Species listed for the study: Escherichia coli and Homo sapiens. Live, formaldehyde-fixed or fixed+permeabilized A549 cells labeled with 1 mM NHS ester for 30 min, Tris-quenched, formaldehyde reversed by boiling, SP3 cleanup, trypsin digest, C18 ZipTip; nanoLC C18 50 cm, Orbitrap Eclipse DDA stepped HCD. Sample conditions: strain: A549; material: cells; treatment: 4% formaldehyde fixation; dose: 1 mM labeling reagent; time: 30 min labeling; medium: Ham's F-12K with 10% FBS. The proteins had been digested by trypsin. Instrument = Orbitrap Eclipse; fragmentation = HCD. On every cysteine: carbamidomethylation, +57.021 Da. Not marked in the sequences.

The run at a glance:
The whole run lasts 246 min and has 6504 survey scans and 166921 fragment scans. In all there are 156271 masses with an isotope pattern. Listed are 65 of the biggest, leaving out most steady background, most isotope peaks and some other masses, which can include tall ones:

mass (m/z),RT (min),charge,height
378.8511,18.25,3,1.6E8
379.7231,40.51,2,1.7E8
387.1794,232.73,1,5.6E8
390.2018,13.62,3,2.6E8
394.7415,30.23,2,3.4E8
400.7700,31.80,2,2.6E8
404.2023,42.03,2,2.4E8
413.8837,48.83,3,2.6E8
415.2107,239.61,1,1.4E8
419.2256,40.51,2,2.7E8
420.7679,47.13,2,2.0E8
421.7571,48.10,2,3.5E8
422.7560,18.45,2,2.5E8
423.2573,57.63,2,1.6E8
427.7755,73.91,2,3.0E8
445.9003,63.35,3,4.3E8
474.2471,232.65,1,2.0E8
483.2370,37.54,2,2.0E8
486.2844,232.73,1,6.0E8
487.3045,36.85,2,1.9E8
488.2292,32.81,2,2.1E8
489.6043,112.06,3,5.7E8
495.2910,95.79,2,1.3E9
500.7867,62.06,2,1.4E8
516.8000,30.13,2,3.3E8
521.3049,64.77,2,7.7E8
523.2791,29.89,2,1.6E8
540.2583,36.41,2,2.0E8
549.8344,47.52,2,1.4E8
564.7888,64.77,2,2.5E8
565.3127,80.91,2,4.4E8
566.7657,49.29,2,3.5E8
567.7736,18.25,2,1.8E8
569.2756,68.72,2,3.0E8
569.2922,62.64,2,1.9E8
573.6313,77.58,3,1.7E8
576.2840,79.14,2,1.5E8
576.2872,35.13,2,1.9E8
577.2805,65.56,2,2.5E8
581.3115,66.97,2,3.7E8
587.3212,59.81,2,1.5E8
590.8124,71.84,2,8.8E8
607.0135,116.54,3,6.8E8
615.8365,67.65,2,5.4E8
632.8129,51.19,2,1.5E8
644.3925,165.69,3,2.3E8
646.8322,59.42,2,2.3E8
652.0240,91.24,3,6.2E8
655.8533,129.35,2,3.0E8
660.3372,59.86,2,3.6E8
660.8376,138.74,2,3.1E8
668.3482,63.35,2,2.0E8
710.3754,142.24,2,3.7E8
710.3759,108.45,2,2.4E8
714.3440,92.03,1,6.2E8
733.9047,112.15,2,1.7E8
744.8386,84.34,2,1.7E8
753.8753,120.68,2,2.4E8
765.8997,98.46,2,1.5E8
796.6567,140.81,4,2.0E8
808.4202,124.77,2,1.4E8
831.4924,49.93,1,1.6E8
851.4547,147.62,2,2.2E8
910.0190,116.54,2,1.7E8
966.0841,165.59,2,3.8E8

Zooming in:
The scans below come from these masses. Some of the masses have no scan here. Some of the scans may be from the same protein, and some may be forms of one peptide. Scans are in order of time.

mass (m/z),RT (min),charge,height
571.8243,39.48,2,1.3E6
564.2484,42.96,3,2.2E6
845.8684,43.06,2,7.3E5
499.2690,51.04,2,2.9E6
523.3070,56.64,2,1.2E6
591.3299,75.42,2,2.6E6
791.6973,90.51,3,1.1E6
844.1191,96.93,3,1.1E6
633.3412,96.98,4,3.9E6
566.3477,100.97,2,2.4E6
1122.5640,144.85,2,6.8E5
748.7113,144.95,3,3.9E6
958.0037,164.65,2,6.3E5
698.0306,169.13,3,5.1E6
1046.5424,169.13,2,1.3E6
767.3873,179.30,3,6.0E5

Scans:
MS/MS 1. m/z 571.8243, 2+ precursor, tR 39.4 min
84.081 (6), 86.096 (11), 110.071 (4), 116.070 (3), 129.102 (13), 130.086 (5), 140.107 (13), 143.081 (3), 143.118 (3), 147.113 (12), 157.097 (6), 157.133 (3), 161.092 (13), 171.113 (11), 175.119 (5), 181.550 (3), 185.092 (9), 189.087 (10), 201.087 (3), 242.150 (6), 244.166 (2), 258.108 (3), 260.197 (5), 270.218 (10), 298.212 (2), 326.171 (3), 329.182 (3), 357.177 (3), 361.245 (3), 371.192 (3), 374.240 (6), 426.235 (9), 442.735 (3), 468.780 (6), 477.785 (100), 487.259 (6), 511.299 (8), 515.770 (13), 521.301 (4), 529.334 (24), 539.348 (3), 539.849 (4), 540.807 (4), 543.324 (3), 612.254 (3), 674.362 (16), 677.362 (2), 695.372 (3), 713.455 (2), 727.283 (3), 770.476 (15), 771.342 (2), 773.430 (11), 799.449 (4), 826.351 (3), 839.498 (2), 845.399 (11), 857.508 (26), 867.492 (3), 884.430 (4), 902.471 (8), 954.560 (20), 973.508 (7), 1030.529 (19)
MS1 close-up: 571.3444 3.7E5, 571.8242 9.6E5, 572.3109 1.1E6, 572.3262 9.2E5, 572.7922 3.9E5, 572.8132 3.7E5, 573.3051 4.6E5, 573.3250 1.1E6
Putative peptide: TSPSGK[Propionyl]PATLK (90%)
What each peak is: 84.081 -> immonium K-NH3; 86.096 -> immonium L/I; 129.102 -> y1-H2O; 130.086 -> y1-NH3; 147.113 -> y1; 157.097 -> SP-CO internal; 161.092 -> a2; 185.092 -> SP internal; 189.087 -> b2; 242.150 -> GK[Propionyl] internal; 260.197 -> y2; 329.182 -> SGK[Propionyl] internal; 361.245 -> y3; 426.235 -> PSGK[Propionyl] internal; 468.780 -> y9-H2O^2+; 477.785 -> y9^2+; 521.301 -> y10^2+; 529.334 -> y5; 713.455 -> y6; 770.476 -> y7; 839.498 -> y8-H2O; 857.508 -> y8; 954.560 -> y9

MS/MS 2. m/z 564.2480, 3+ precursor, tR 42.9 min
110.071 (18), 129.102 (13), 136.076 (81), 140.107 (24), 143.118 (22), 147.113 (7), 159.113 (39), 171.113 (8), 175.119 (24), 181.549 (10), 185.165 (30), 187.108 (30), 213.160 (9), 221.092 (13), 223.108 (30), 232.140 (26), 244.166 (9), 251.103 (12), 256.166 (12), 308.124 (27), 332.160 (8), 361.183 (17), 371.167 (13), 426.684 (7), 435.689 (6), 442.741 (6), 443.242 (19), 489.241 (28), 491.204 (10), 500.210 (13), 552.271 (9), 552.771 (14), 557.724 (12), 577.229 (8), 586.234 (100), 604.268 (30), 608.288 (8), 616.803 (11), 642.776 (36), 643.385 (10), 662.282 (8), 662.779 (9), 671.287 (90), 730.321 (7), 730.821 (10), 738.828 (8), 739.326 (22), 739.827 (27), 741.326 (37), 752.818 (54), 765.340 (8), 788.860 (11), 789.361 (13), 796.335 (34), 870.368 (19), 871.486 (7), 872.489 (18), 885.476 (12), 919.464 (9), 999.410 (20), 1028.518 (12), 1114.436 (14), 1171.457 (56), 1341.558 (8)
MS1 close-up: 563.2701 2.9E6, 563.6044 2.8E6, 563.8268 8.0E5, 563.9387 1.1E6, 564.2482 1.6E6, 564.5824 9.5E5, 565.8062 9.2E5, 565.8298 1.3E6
Putative peptide: VSYGIGDEEHDQEGR (99%)
What each peak is: 110.071 -> immonium H; 136.076 -> immonium Y; 143.118 -> GI-CO internal; 159.113 -> a2; 171.113 -> GI internal; 175.119 -> y1; 187.108 -> b2; 221.092 -> YG internal; 223.108 -> SY-CO internal; 232.140 -> y2; 251.103 -> SY internal; 308.124 -> SYG internal; 332.160 -> b3-H2O; 361.183 -> y3; 371.167 -> y6^2+; 426.684 -> y7-H2O^2+; 435.689 -> y7^2+; 489.241 -> y4; 491.204 -> y8-H2O^2+; 500.210 -> y8^2+; 557.724 -> y9^2+; 577.229 -> y10-H2O^2+; 586.234 -> y10^2+; 604.268 -> y5; 642.776 -> y11^2+; 662.282 -> y12-H2O^2+; 662.779 -> y12-NH3^2+; 671.287 -> y12^2+; 741.326 -> y6; 752.818 -> y13^2+; 796.335 -> y14^2+; 870.368 -> y7; 999.410 -> y8; 1114.436 -> y9; 1171.457 -> y10; 1341.558 -> y12

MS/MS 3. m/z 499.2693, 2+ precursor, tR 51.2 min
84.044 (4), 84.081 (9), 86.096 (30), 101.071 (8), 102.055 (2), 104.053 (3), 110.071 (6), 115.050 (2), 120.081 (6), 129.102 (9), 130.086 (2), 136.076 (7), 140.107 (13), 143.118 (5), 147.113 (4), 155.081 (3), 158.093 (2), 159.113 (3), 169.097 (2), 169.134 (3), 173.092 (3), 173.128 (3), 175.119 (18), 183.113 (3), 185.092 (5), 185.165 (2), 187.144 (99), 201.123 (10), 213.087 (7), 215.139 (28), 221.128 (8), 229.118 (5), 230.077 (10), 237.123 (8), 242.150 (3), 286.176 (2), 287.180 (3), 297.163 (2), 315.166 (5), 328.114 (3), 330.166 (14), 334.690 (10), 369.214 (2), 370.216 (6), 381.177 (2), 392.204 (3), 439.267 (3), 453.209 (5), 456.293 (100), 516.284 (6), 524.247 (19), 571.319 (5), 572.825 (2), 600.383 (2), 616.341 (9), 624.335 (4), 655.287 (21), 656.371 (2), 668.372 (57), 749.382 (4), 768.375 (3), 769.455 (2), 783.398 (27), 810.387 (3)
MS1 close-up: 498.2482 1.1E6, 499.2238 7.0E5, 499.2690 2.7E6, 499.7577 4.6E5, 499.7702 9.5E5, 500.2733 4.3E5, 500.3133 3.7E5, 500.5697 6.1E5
Putative peptide: TLDPDPAIR (99%)
What each peak is: 86.096 -> immonium L/I; 158.093 -> y1-NH3; 169.097 -> PA internal; 175.119 -> y1; 185.092 -> DP-CO internal; 187.144 -> a2; 201.123 -> LD-CO internal; 213.087 -> DP internal; 215.139 -> b2; 229.118 -> LD internal; 328.114 -> DPD internal; 330.166 -> b3; 334.690 -> y6^2+; 381.177 -> PDPA internal; 392.204 -> y7^2+; 439.267 -> y4-NH3; 456.293 -> y4; 571.319 -> y5; 668.372 -> y6; 783.398 -> y7
Probably co-isolated: GGDLMAYDR (2+, m/z 499.22): 115.050 -> b2; 230.077 -> b3; 453.209 -> y3; 524.247 -> y4; 655.287 -> y5; 768.375 -> y6

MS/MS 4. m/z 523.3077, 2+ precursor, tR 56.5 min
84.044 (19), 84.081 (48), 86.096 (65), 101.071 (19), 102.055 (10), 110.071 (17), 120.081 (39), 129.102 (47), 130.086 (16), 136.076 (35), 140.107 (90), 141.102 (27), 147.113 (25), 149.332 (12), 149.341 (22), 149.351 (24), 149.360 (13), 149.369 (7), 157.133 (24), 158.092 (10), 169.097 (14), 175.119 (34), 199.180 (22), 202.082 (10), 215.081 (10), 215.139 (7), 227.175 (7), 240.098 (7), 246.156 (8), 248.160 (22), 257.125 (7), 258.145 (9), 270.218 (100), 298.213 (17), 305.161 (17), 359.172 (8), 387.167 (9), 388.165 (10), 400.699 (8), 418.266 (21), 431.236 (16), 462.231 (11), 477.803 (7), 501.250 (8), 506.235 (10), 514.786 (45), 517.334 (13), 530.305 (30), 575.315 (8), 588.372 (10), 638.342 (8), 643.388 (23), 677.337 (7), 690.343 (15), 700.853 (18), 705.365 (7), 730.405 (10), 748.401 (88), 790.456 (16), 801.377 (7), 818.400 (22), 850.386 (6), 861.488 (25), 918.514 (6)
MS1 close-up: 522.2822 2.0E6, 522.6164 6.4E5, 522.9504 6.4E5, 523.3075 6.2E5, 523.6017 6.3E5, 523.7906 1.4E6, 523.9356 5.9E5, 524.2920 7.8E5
Putative peptide: K[Propionyl]ICAVGITK (90%)
What each peak is: 84.081 -> immonium K-NH3; 86.096 -> immonium L/I; 129.102 -> y1-H2O; 130.086 -> y1-NH3; 147.113 -> y1; 157.133 -> a1; 248.160 -> y2; 270.218 -> a2; 298.213 -> b2; 388.165 -> CAVG internal; 418.266 -> y4; 517.334 -> y5; 588.372 -> y6; 748.401 -> y7; 861.488 -> y8

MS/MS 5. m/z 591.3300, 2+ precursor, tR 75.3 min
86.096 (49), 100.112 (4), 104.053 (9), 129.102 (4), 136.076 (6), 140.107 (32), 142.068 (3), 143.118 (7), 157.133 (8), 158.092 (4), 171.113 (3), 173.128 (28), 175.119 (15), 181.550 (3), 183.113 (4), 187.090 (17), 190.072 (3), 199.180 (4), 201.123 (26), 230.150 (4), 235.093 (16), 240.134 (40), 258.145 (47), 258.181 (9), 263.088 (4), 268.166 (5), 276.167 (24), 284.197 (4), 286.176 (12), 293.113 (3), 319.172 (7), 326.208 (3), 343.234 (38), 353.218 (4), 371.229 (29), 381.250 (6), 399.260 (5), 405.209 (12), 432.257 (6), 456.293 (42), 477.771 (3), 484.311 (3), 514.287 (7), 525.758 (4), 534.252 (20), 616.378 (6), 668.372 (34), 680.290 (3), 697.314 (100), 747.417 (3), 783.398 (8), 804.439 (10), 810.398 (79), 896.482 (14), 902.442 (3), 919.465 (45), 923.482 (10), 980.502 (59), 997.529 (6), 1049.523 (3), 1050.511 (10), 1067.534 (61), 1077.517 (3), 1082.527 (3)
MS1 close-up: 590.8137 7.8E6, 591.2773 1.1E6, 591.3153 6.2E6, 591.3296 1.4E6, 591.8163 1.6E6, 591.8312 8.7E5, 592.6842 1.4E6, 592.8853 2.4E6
Relative to scan 3, this peptide measures about 184.12 Da heavier. Shared peaks include scan 3's y1, y4, y6 and y7. Moved by the same mass: that scan's b2 to 399.260 (b3 here), b3 to 514.287 (b4 here).
Putative peptide: K[Propionyl]TLDPDPAIR (90%)
What each peak is: 86.096 -> immonium L/I; 157.133 -> a1; 158.092 -> y1-NH3; 175.119 -> y1; 258.181 -> a2; 268.166 -> b2-H2O; 286.176 -> b2; 381.250 -> b3-H2O; 399.260 -> b3; 456.293 -> y4; 514.287 -> b4; 668.372 -> y6; 783.398 -> y7; 896.482 -> y8; 980.502 -> y9-NH3; 997.529 -> y9

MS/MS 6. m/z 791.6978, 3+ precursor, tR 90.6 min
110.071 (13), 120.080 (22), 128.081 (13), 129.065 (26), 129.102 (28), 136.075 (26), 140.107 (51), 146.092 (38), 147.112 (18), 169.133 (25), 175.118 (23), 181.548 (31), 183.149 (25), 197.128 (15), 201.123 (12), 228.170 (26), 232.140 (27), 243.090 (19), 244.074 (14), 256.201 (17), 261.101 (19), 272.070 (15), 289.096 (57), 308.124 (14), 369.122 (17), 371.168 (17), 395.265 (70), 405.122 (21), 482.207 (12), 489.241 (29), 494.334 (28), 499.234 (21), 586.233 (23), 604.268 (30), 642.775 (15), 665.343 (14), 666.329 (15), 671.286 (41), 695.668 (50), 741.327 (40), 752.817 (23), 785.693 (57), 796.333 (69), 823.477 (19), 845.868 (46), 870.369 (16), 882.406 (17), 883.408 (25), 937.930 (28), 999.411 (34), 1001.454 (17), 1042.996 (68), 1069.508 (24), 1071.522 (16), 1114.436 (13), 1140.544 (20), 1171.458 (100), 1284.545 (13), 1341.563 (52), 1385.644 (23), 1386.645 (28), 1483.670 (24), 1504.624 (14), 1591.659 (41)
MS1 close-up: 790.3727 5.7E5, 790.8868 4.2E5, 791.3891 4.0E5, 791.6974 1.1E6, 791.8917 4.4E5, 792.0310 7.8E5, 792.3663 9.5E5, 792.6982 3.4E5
Relative to scan 2, the neutral mass is about 682.35 Da heavier. Recurring here: that scan's y9, y10, y10^2+, y11^2+, y12, y12^2+, y13^2+ and y14^2+.
Putative peptide: QCPLK[Propionyl]VSYGIGDEEHDQEGR (90%)
What each peak is: 110.071 -> immonium H; 136.075 -> immonium Y; 175.118 -> y1; 232.140 -> y2; 261.101 -> a2; 272.070 -> b2-NH3; 289.096 -> b2; 308.124 -> SYG internal; 369.122 -> b3-NH3; 371.168 -> y6^2+; 395.265 -> PLK[Propionyl] internal; 482.207 -> b4-NH3; 489.241 -> y4; 494.334 -> PLK[Propionyl]V internal; 499.234 -> b4; 586.233 -> y10^2+; 604.268 -> y5; 642.775 -> y11^2+; 665.343 -> b5-H2O; 666.329 -> b5-NH3; 671.286 -> y12^2+; 695.668 -> y18^3+; 741.327 -> y6; 752.817 -> y13^2+; 785.693 -> parent-H2O^3+; 796.333 -> y14^2+; 845.868 -> y15^2+; 870.369 -> y7; 937.930 -> y16^2+; 999.411 -> y8; 1042.996 -> y18^2+; 1071.522 -> b9-H2O; 1114.436 -> y9; 1171.458 -> y10; 1284.545 -> y11; 1341.563 -> y12; 1504.624 -> y13; 1591.659 -> y14

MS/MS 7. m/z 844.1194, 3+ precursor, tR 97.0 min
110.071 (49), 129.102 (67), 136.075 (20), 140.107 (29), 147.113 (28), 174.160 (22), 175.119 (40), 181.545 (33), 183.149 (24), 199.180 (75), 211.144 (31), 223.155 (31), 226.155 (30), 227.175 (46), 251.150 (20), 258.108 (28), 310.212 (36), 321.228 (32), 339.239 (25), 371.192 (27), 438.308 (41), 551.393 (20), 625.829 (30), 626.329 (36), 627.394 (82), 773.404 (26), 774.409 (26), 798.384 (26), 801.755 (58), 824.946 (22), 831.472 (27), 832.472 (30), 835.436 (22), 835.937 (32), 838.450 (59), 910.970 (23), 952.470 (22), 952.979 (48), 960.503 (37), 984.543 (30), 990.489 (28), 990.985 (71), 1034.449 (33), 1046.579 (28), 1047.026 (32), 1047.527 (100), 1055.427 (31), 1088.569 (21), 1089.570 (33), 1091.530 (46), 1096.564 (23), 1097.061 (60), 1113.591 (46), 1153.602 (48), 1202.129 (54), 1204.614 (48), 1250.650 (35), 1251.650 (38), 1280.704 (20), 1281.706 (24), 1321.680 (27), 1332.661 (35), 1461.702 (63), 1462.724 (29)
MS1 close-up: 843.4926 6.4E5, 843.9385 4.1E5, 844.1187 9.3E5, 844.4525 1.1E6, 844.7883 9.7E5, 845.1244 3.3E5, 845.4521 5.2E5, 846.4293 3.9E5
Putative peptide: KPLVLCGDLNVAHEEIDLRNPK (90%)
What each peak is: 110.071 -> immonium H; 129.102 -> y1-H2O; 147.113 -> y1; 211.144 -> b4-NH3^2+; 226.155 -> b2; 310.212 -> PLV internal; 321.228 -> b3-H2O; 339.239 -> b3; 438.308 -> b4; 551.393 -> b5; 625.829 -> y10^2+; 626.329 -> y10^2+ isotope; 627.394 -> y5; 838.450 -> parent-NH3^3+; 984.543 -> y8; 990.489 -> y17^2+; 1047.026 -> y18^2+; 1096.564 -> y19^2+; 1097.061 -> y19^2+ isotope; 1113.591 -> y9; 1250.650 -> y10; 1251.650 -> y10 isotope; 1280.704 -> b12; 1281.706 -> b12 isotope; 1321.680 -> y11

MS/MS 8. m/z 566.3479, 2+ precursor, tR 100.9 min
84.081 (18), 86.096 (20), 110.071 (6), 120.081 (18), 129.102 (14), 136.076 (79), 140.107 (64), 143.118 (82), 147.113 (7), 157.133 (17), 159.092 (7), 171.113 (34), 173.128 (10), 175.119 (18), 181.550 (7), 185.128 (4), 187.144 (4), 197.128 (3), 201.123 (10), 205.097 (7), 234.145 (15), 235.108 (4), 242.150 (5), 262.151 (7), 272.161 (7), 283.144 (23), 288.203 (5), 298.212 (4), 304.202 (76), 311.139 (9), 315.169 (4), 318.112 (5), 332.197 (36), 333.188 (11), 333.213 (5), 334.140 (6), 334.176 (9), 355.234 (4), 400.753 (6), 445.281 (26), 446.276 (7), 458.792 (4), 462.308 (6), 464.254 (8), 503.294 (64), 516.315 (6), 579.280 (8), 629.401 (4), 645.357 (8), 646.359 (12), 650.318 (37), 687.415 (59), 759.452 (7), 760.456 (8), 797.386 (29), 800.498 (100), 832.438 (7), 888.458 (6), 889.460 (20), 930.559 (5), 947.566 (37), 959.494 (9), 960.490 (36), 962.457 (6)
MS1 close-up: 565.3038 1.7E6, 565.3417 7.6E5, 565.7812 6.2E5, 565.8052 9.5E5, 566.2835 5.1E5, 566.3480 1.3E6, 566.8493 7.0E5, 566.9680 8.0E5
Putative peptide: K[Propionyl]FLK[Propionyl]GLASR (90%)
What each peak is: 86.096 -> immonium L/I; 120.081 -> immonium F; 143.118 -> GL-CO internal; 157.133 -> a1; 171.113 -> GL internal; 175.119 -> y1; 185.128 -> LA internal; 242.150 -> K[Propionyl]G internal; 262.151 -> y2; 272.161 -> LAS internal; 298.212 -> LK[Propionyl] internal; 304.202 -> a2; 315.169 -> b2-NH3; 332.197 -> b2; 333.188 -> y3; 355.234 -> LK[Propionyl]G internal; 400.753 -> y7^2+; 445.281 -> b3; 446.276 -> y4; 503.294 -> y5; 629.401 -> b4; 687.415 -> y6; 800.498 -> y7; 947.566 -> y8

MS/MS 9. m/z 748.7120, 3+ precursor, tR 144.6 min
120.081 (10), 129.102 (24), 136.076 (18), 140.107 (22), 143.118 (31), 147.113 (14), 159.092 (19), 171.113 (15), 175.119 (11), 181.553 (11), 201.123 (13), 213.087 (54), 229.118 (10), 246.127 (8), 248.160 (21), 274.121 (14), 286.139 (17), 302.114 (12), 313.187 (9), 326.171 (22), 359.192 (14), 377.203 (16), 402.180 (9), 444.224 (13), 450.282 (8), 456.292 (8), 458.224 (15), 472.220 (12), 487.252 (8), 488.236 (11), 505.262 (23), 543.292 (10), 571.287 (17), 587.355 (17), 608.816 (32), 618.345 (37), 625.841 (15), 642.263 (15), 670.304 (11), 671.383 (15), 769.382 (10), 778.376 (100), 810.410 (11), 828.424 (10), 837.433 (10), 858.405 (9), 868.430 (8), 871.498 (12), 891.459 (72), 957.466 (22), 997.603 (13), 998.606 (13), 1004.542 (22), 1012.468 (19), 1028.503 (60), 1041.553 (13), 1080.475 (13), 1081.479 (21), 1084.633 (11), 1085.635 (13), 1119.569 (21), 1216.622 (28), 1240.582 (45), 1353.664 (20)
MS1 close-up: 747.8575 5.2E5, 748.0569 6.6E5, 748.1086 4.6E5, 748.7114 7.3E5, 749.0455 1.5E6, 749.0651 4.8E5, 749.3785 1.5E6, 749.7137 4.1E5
Putative peptide: GLDWVKEEAPDILCLQETK (99%)
What each peak is: 129.102 -> y1-H2O; 143.118 -> a2; 147.113 -> y1; 159.092 -> immonium W; 171.113 -> b2; 201.123 -> LD-CO internal; 213.087 -> PD internal; 229.118 -> LD internal; 246.127 -> LC-CO internal; 248.160 -> y2; 274.121 -> LC internal; 286.139 -> b3; 302.114 -> DW internal; 326.171 -> PDI internal; 359.192 -> y3-H2O; 377.203 -> y3; 402.180 -> CLQ internal; 444.224 -> a4; 458.224 -> KEEA internal; 472.220 -> b4; 487.252 -> y4-H2O; 488.236 -> y4-NH3; 505.262 -> y4; 543.292 -> a5; 571.287 -> b5; 608.816 -> y10^2+; 618.345 -> y5; 778.376 -> y6; 810.410 -> b7-H2O; 828.424 -> b7; 891.459 -> y7; 957.466 -> b8; 1004.542 -> y8; 1028.503 -> b9; 1119.569 -> y9; 1216.622 -> y10; 1240.582 -> b11; 1353.664 -> b12

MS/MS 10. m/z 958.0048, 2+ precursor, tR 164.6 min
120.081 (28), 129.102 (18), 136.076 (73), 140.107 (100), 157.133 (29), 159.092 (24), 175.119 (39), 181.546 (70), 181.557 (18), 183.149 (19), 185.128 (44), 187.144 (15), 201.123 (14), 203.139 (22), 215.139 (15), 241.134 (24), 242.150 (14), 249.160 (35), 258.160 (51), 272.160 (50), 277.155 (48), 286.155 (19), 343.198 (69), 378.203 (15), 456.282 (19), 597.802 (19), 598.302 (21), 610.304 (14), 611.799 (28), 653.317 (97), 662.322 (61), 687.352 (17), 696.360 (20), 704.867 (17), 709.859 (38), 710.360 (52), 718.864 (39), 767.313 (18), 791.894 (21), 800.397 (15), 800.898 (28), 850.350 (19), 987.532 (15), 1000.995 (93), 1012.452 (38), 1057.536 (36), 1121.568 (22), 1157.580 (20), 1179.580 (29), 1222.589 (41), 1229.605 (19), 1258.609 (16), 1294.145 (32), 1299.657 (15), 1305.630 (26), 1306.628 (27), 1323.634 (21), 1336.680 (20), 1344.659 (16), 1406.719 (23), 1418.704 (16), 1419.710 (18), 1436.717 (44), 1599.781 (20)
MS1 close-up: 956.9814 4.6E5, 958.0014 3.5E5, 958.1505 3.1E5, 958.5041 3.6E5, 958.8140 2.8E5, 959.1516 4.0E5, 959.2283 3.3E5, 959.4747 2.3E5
Putative peptide: SK[Propionyl]ALGSDHCPITLYLAL (90%)
What each peak is: 136.076 -> immonium Y; 185.128 -> y2-H2O; 187.144 -> IT-CO internal; 203.139 -> y2; 215.139 -> IT internal; 242.150 -> ALG internal; 249.160 -> LY-CO internal; 272.160 -> b2; 277.155 -> LY internal; 343.198 -> b3; 378.203 -> TLY internal; 456.282 -> b4; 611.799 -> b11^2+; 653.317 -> b12-H2O^2+; 662.322 -> b12^2+; 709.859 -> b13-H2O^2+; 710.360 -> b13-H2O^2+ isotope; 718.864 -> b13^2+; 800.397 -> b14^2+; 800.898 -> b14^2+ isotope; 1012.452 -> b9; 1222.589 -> b11; 1305.630 -> b12-H2O; 1306.628 -> b12-H2O isotope; 1323.634 -> b12; 1418.704 -> b13-H2O; 1419.710 -> b13-H2O isotope; 1436.717 -> b13; 1599.781 -> b14

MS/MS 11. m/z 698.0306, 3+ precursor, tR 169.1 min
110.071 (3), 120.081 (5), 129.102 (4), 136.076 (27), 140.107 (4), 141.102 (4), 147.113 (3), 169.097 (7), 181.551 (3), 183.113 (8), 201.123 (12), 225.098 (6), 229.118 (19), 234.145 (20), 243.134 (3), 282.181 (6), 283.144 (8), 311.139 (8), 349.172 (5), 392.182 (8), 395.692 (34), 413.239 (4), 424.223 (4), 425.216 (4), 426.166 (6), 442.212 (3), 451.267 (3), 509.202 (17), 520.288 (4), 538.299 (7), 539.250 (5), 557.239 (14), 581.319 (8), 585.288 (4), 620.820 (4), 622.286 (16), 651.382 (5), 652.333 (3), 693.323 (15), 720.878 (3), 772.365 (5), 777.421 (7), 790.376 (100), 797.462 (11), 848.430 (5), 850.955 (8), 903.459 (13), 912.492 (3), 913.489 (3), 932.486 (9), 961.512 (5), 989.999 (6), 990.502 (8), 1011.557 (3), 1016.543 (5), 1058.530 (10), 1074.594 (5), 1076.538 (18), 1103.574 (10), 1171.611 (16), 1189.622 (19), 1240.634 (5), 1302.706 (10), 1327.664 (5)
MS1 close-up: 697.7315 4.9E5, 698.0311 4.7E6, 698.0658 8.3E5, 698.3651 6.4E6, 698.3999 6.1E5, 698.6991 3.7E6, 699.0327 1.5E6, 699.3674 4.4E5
Putative peptide: LDYFLLSHSLLPALCDSK (99%)
What each peak is: 110.071 -> immonium H; 120.081 -> immonium F; 129.102 -> y1-H2O; 136.076 -> immonium Y; 141.102 -> PA-CO internal; 147.113 -> y1; 169.097 -> PA internal; 201.123 -> a2; 225.098 -> SH internal; 229.118 -> b2; 234.145 -> y2; 282.181 -> LPA internal; 283.144 -> YF-CO internal; 311.139 -> YF internal; 349.172 -> y3; 392.182 -> b3; 395.692 -> y7^2+; 424.223 -> YFL internal; 425.216 -> LSHS internal; 426.166 -> DYF internal; 442.212 -> PALC internal; 451.267 -> LLSH internal; 509.202 -> y4; 539.250 -> b4; 557.239 -> PALCD internal; 620.820 -> y11^2+; 622.286 -> y5; 652.333 -> b5; 693.323 -> y6; 720.878 -> y13^2+; 772.365 -> y7-H2O; 777.421 -> y14^2+; 790.376 -> y7; 850.955 -> y15^2+; 903.459 -> y8; 932.486 -> y16^2+; 989.999 -> y17^2+; 990.502 -> y17^2+ isotope; 1016.543 -> y9; 1058.530 -> b9-H2O; 1076.538 -> b9; 1103.574 -> y10; 1171.611 -> b10-H2O; 1189.622 -> b10; 1240.634 -> y11; 1302.706 -> b11; 1327.664 -> y12

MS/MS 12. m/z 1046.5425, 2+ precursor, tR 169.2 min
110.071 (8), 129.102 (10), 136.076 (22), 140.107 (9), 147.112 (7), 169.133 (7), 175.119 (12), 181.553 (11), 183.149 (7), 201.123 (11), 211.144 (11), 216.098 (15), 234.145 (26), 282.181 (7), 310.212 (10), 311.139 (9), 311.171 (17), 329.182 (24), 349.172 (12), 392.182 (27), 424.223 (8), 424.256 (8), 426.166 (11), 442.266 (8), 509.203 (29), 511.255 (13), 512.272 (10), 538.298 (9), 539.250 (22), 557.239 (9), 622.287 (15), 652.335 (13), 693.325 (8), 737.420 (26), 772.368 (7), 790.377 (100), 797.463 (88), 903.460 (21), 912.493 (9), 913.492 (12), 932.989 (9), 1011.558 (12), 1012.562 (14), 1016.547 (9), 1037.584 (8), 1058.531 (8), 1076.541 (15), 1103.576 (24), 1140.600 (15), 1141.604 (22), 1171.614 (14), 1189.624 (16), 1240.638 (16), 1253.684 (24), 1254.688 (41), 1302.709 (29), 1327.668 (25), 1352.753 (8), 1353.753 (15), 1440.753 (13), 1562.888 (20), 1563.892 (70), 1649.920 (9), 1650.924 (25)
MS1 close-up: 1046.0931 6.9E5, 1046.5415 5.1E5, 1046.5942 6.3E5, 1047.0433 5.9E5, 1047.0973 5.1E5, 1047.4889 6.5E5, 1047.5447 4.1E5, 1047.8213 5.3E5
Same neutral mass as scan 11, in a different charge state and at about the same time. Recurring here: that scan's y5, y6, y7, y8, y9, y10, y11 and y12.
Putative peptide: LDYFLLSHSLLPALCDSK (99%)
What each peak is: 110.071 -> immonium H; 129.102 -> y1-H2O; 136.076 -> immonium Y; 147.112 -> y1; 183.149 -> LP-CO internal; 201.123 -> a2; 211.144 -> LP internal; 234.145 -> y2; 282.181 -> LPA internal; 311.139 -> YF internal; 349.172 -> y3; 392.182 -> b3; 424.223 -> YFL internal; 426.166 -> DYF internal; 509.203 -> y4; 511.255 -> a4; 539.250 -> b4; 557.239 -> PALCD internal; 622.287 -> y5; 652.335 -> b5; 693.325 -> y6; 772.368 -> y7-H2O; 790.377 -> y7; 903.460 -> y8; 1016.547 -> y9; 1058.531 -> b9-H2O; 1076.541 -> b9; 1103.576 -> y10; 1171.614 -> b10-H2O; 1189.624 -> b10; 1240.638 -> y11; 1302.709 -> b11; 1327.668 -> y12; 1440.753 -> y13

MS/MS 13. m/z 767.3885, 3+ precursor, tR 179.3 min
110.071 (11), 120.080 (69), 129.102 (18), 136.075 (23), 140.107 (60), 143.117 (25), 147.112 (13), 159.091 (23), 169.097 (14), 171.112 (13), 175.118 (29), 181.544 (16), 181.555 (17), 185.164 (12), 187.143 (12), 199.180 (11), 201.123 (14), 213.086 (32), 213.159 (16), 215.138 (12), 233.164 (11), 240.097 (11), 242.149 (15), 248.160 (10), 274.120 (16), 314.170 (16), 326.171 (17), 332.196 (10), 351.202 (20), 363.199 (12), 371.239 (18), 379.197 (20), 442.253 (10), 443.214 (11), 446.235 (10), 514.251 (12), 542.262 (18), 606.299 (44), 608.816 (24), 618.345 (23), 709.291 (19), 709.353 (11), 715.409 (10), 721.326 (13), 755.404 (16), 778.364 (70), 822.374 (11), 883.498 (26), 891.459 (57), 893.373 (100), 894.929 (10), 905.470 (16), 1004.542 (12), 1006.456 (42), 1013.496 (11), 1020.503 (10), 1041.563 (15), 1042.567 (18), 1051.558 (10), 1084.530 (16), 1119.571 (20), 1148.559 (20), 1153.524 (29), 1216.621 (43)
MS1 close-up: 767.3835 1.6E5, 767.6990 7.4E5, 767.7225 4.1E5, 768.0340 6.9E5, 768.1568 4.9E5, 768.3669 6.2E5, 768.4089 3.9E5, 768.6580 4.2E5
Compared with scan 9, this peptide measures about 56.03 Da heavier. Recurring here: scan 9's y1, y2, y5, y7, y8, y9, y10 and y10^2+. Shifted by that mass: scan 9's b8 to 1013.496, b9 to 1084.530.
Putative peptide: GLDWVK[Propionyl]EEAPDILCLQETK (85%)
What each peak is: 129.102 -> y1-H2O; 143.117 -> a2; 147.112 -> y1; 159.091 -> immonium W; 171.112 -> b2; 248.160 -> y2; 326.171 -> PDI internal; 443.214 -> K[Propionyl]EE internal; 446.235 -> y7^2+; 514.251 -> K[Propionyl]EEA internal; 608.816 -> y10^2+; 618.345 -> y5; 755.404 -> b6; 891.459 -> y7; 1004.542 -> y8; 1013.496 -> b8; 1084.530 -> b9; 1119.571 -> y9; 1216.621 -> y10

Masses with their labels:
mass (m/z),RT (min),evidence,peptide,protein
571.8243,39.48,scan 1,TSPSGK[Propionyl]PATLK,APEX1
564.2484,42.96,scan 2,VSYGIGDEEHDQEGR,APEX1
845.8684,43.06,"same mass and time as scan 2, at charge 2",VSYGIGDEEHDQEGR,APEX1
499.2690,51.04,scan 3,TLDPDPAIR,CSE1L
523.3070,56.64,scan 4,K[Propionyl]ICAVGITK,CSE1L
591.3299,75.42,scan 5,K[Propionyl]TLDPDPAIR,CSE1L
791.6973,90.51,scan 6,QCPLK[Propionyl]VSYGIGDEEHDQEGR,APEX1
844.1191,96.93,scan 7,KPLVLCGDLNVAHEEIDLRNPK,APEX1
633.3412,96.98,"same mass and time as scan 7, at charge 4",KPLVLCGDLNVAHEEIDLRNPK,APEX1
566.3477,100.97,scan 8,K[Propionyl]FLK[Propionyl]GLASR,APEX1
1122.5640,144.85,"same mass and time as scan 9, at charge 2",GLDWVKEEAPDILCLQETK,APEX1
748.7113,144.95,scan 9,GLDWVKEEAPDILCLQETK,APEX1
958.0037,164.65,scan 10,SK[Propionyl]ALGSDHCPITLYLAL,APEX1
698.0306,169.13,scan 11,LDYFLLSHSLLPALCDSK,APEX1
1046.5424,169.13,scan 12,LDYFLLSHSLLPALCDSK,APEX1
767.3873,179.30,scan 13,GLDWVK[Propionyl]EEAPDILCLQETK,APEX1

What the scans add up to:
- Scans 1, 2, 6, 7, 8, 9, 10, 11, 12 and 13: 8 peptides of DNA repair nuclease/redox regulator APEX1 (APEX1, P27695). These scans cover residues 53-63, 80-98, 137-156, 194-224, 282-299 and 302-318 of its 318 residues.
- Scans 3, 4 and 5: 3 peptides of Exportin-2 (CSE1L, P55060). These scans cover residues 17-26 and 840-848 of its 971 residues.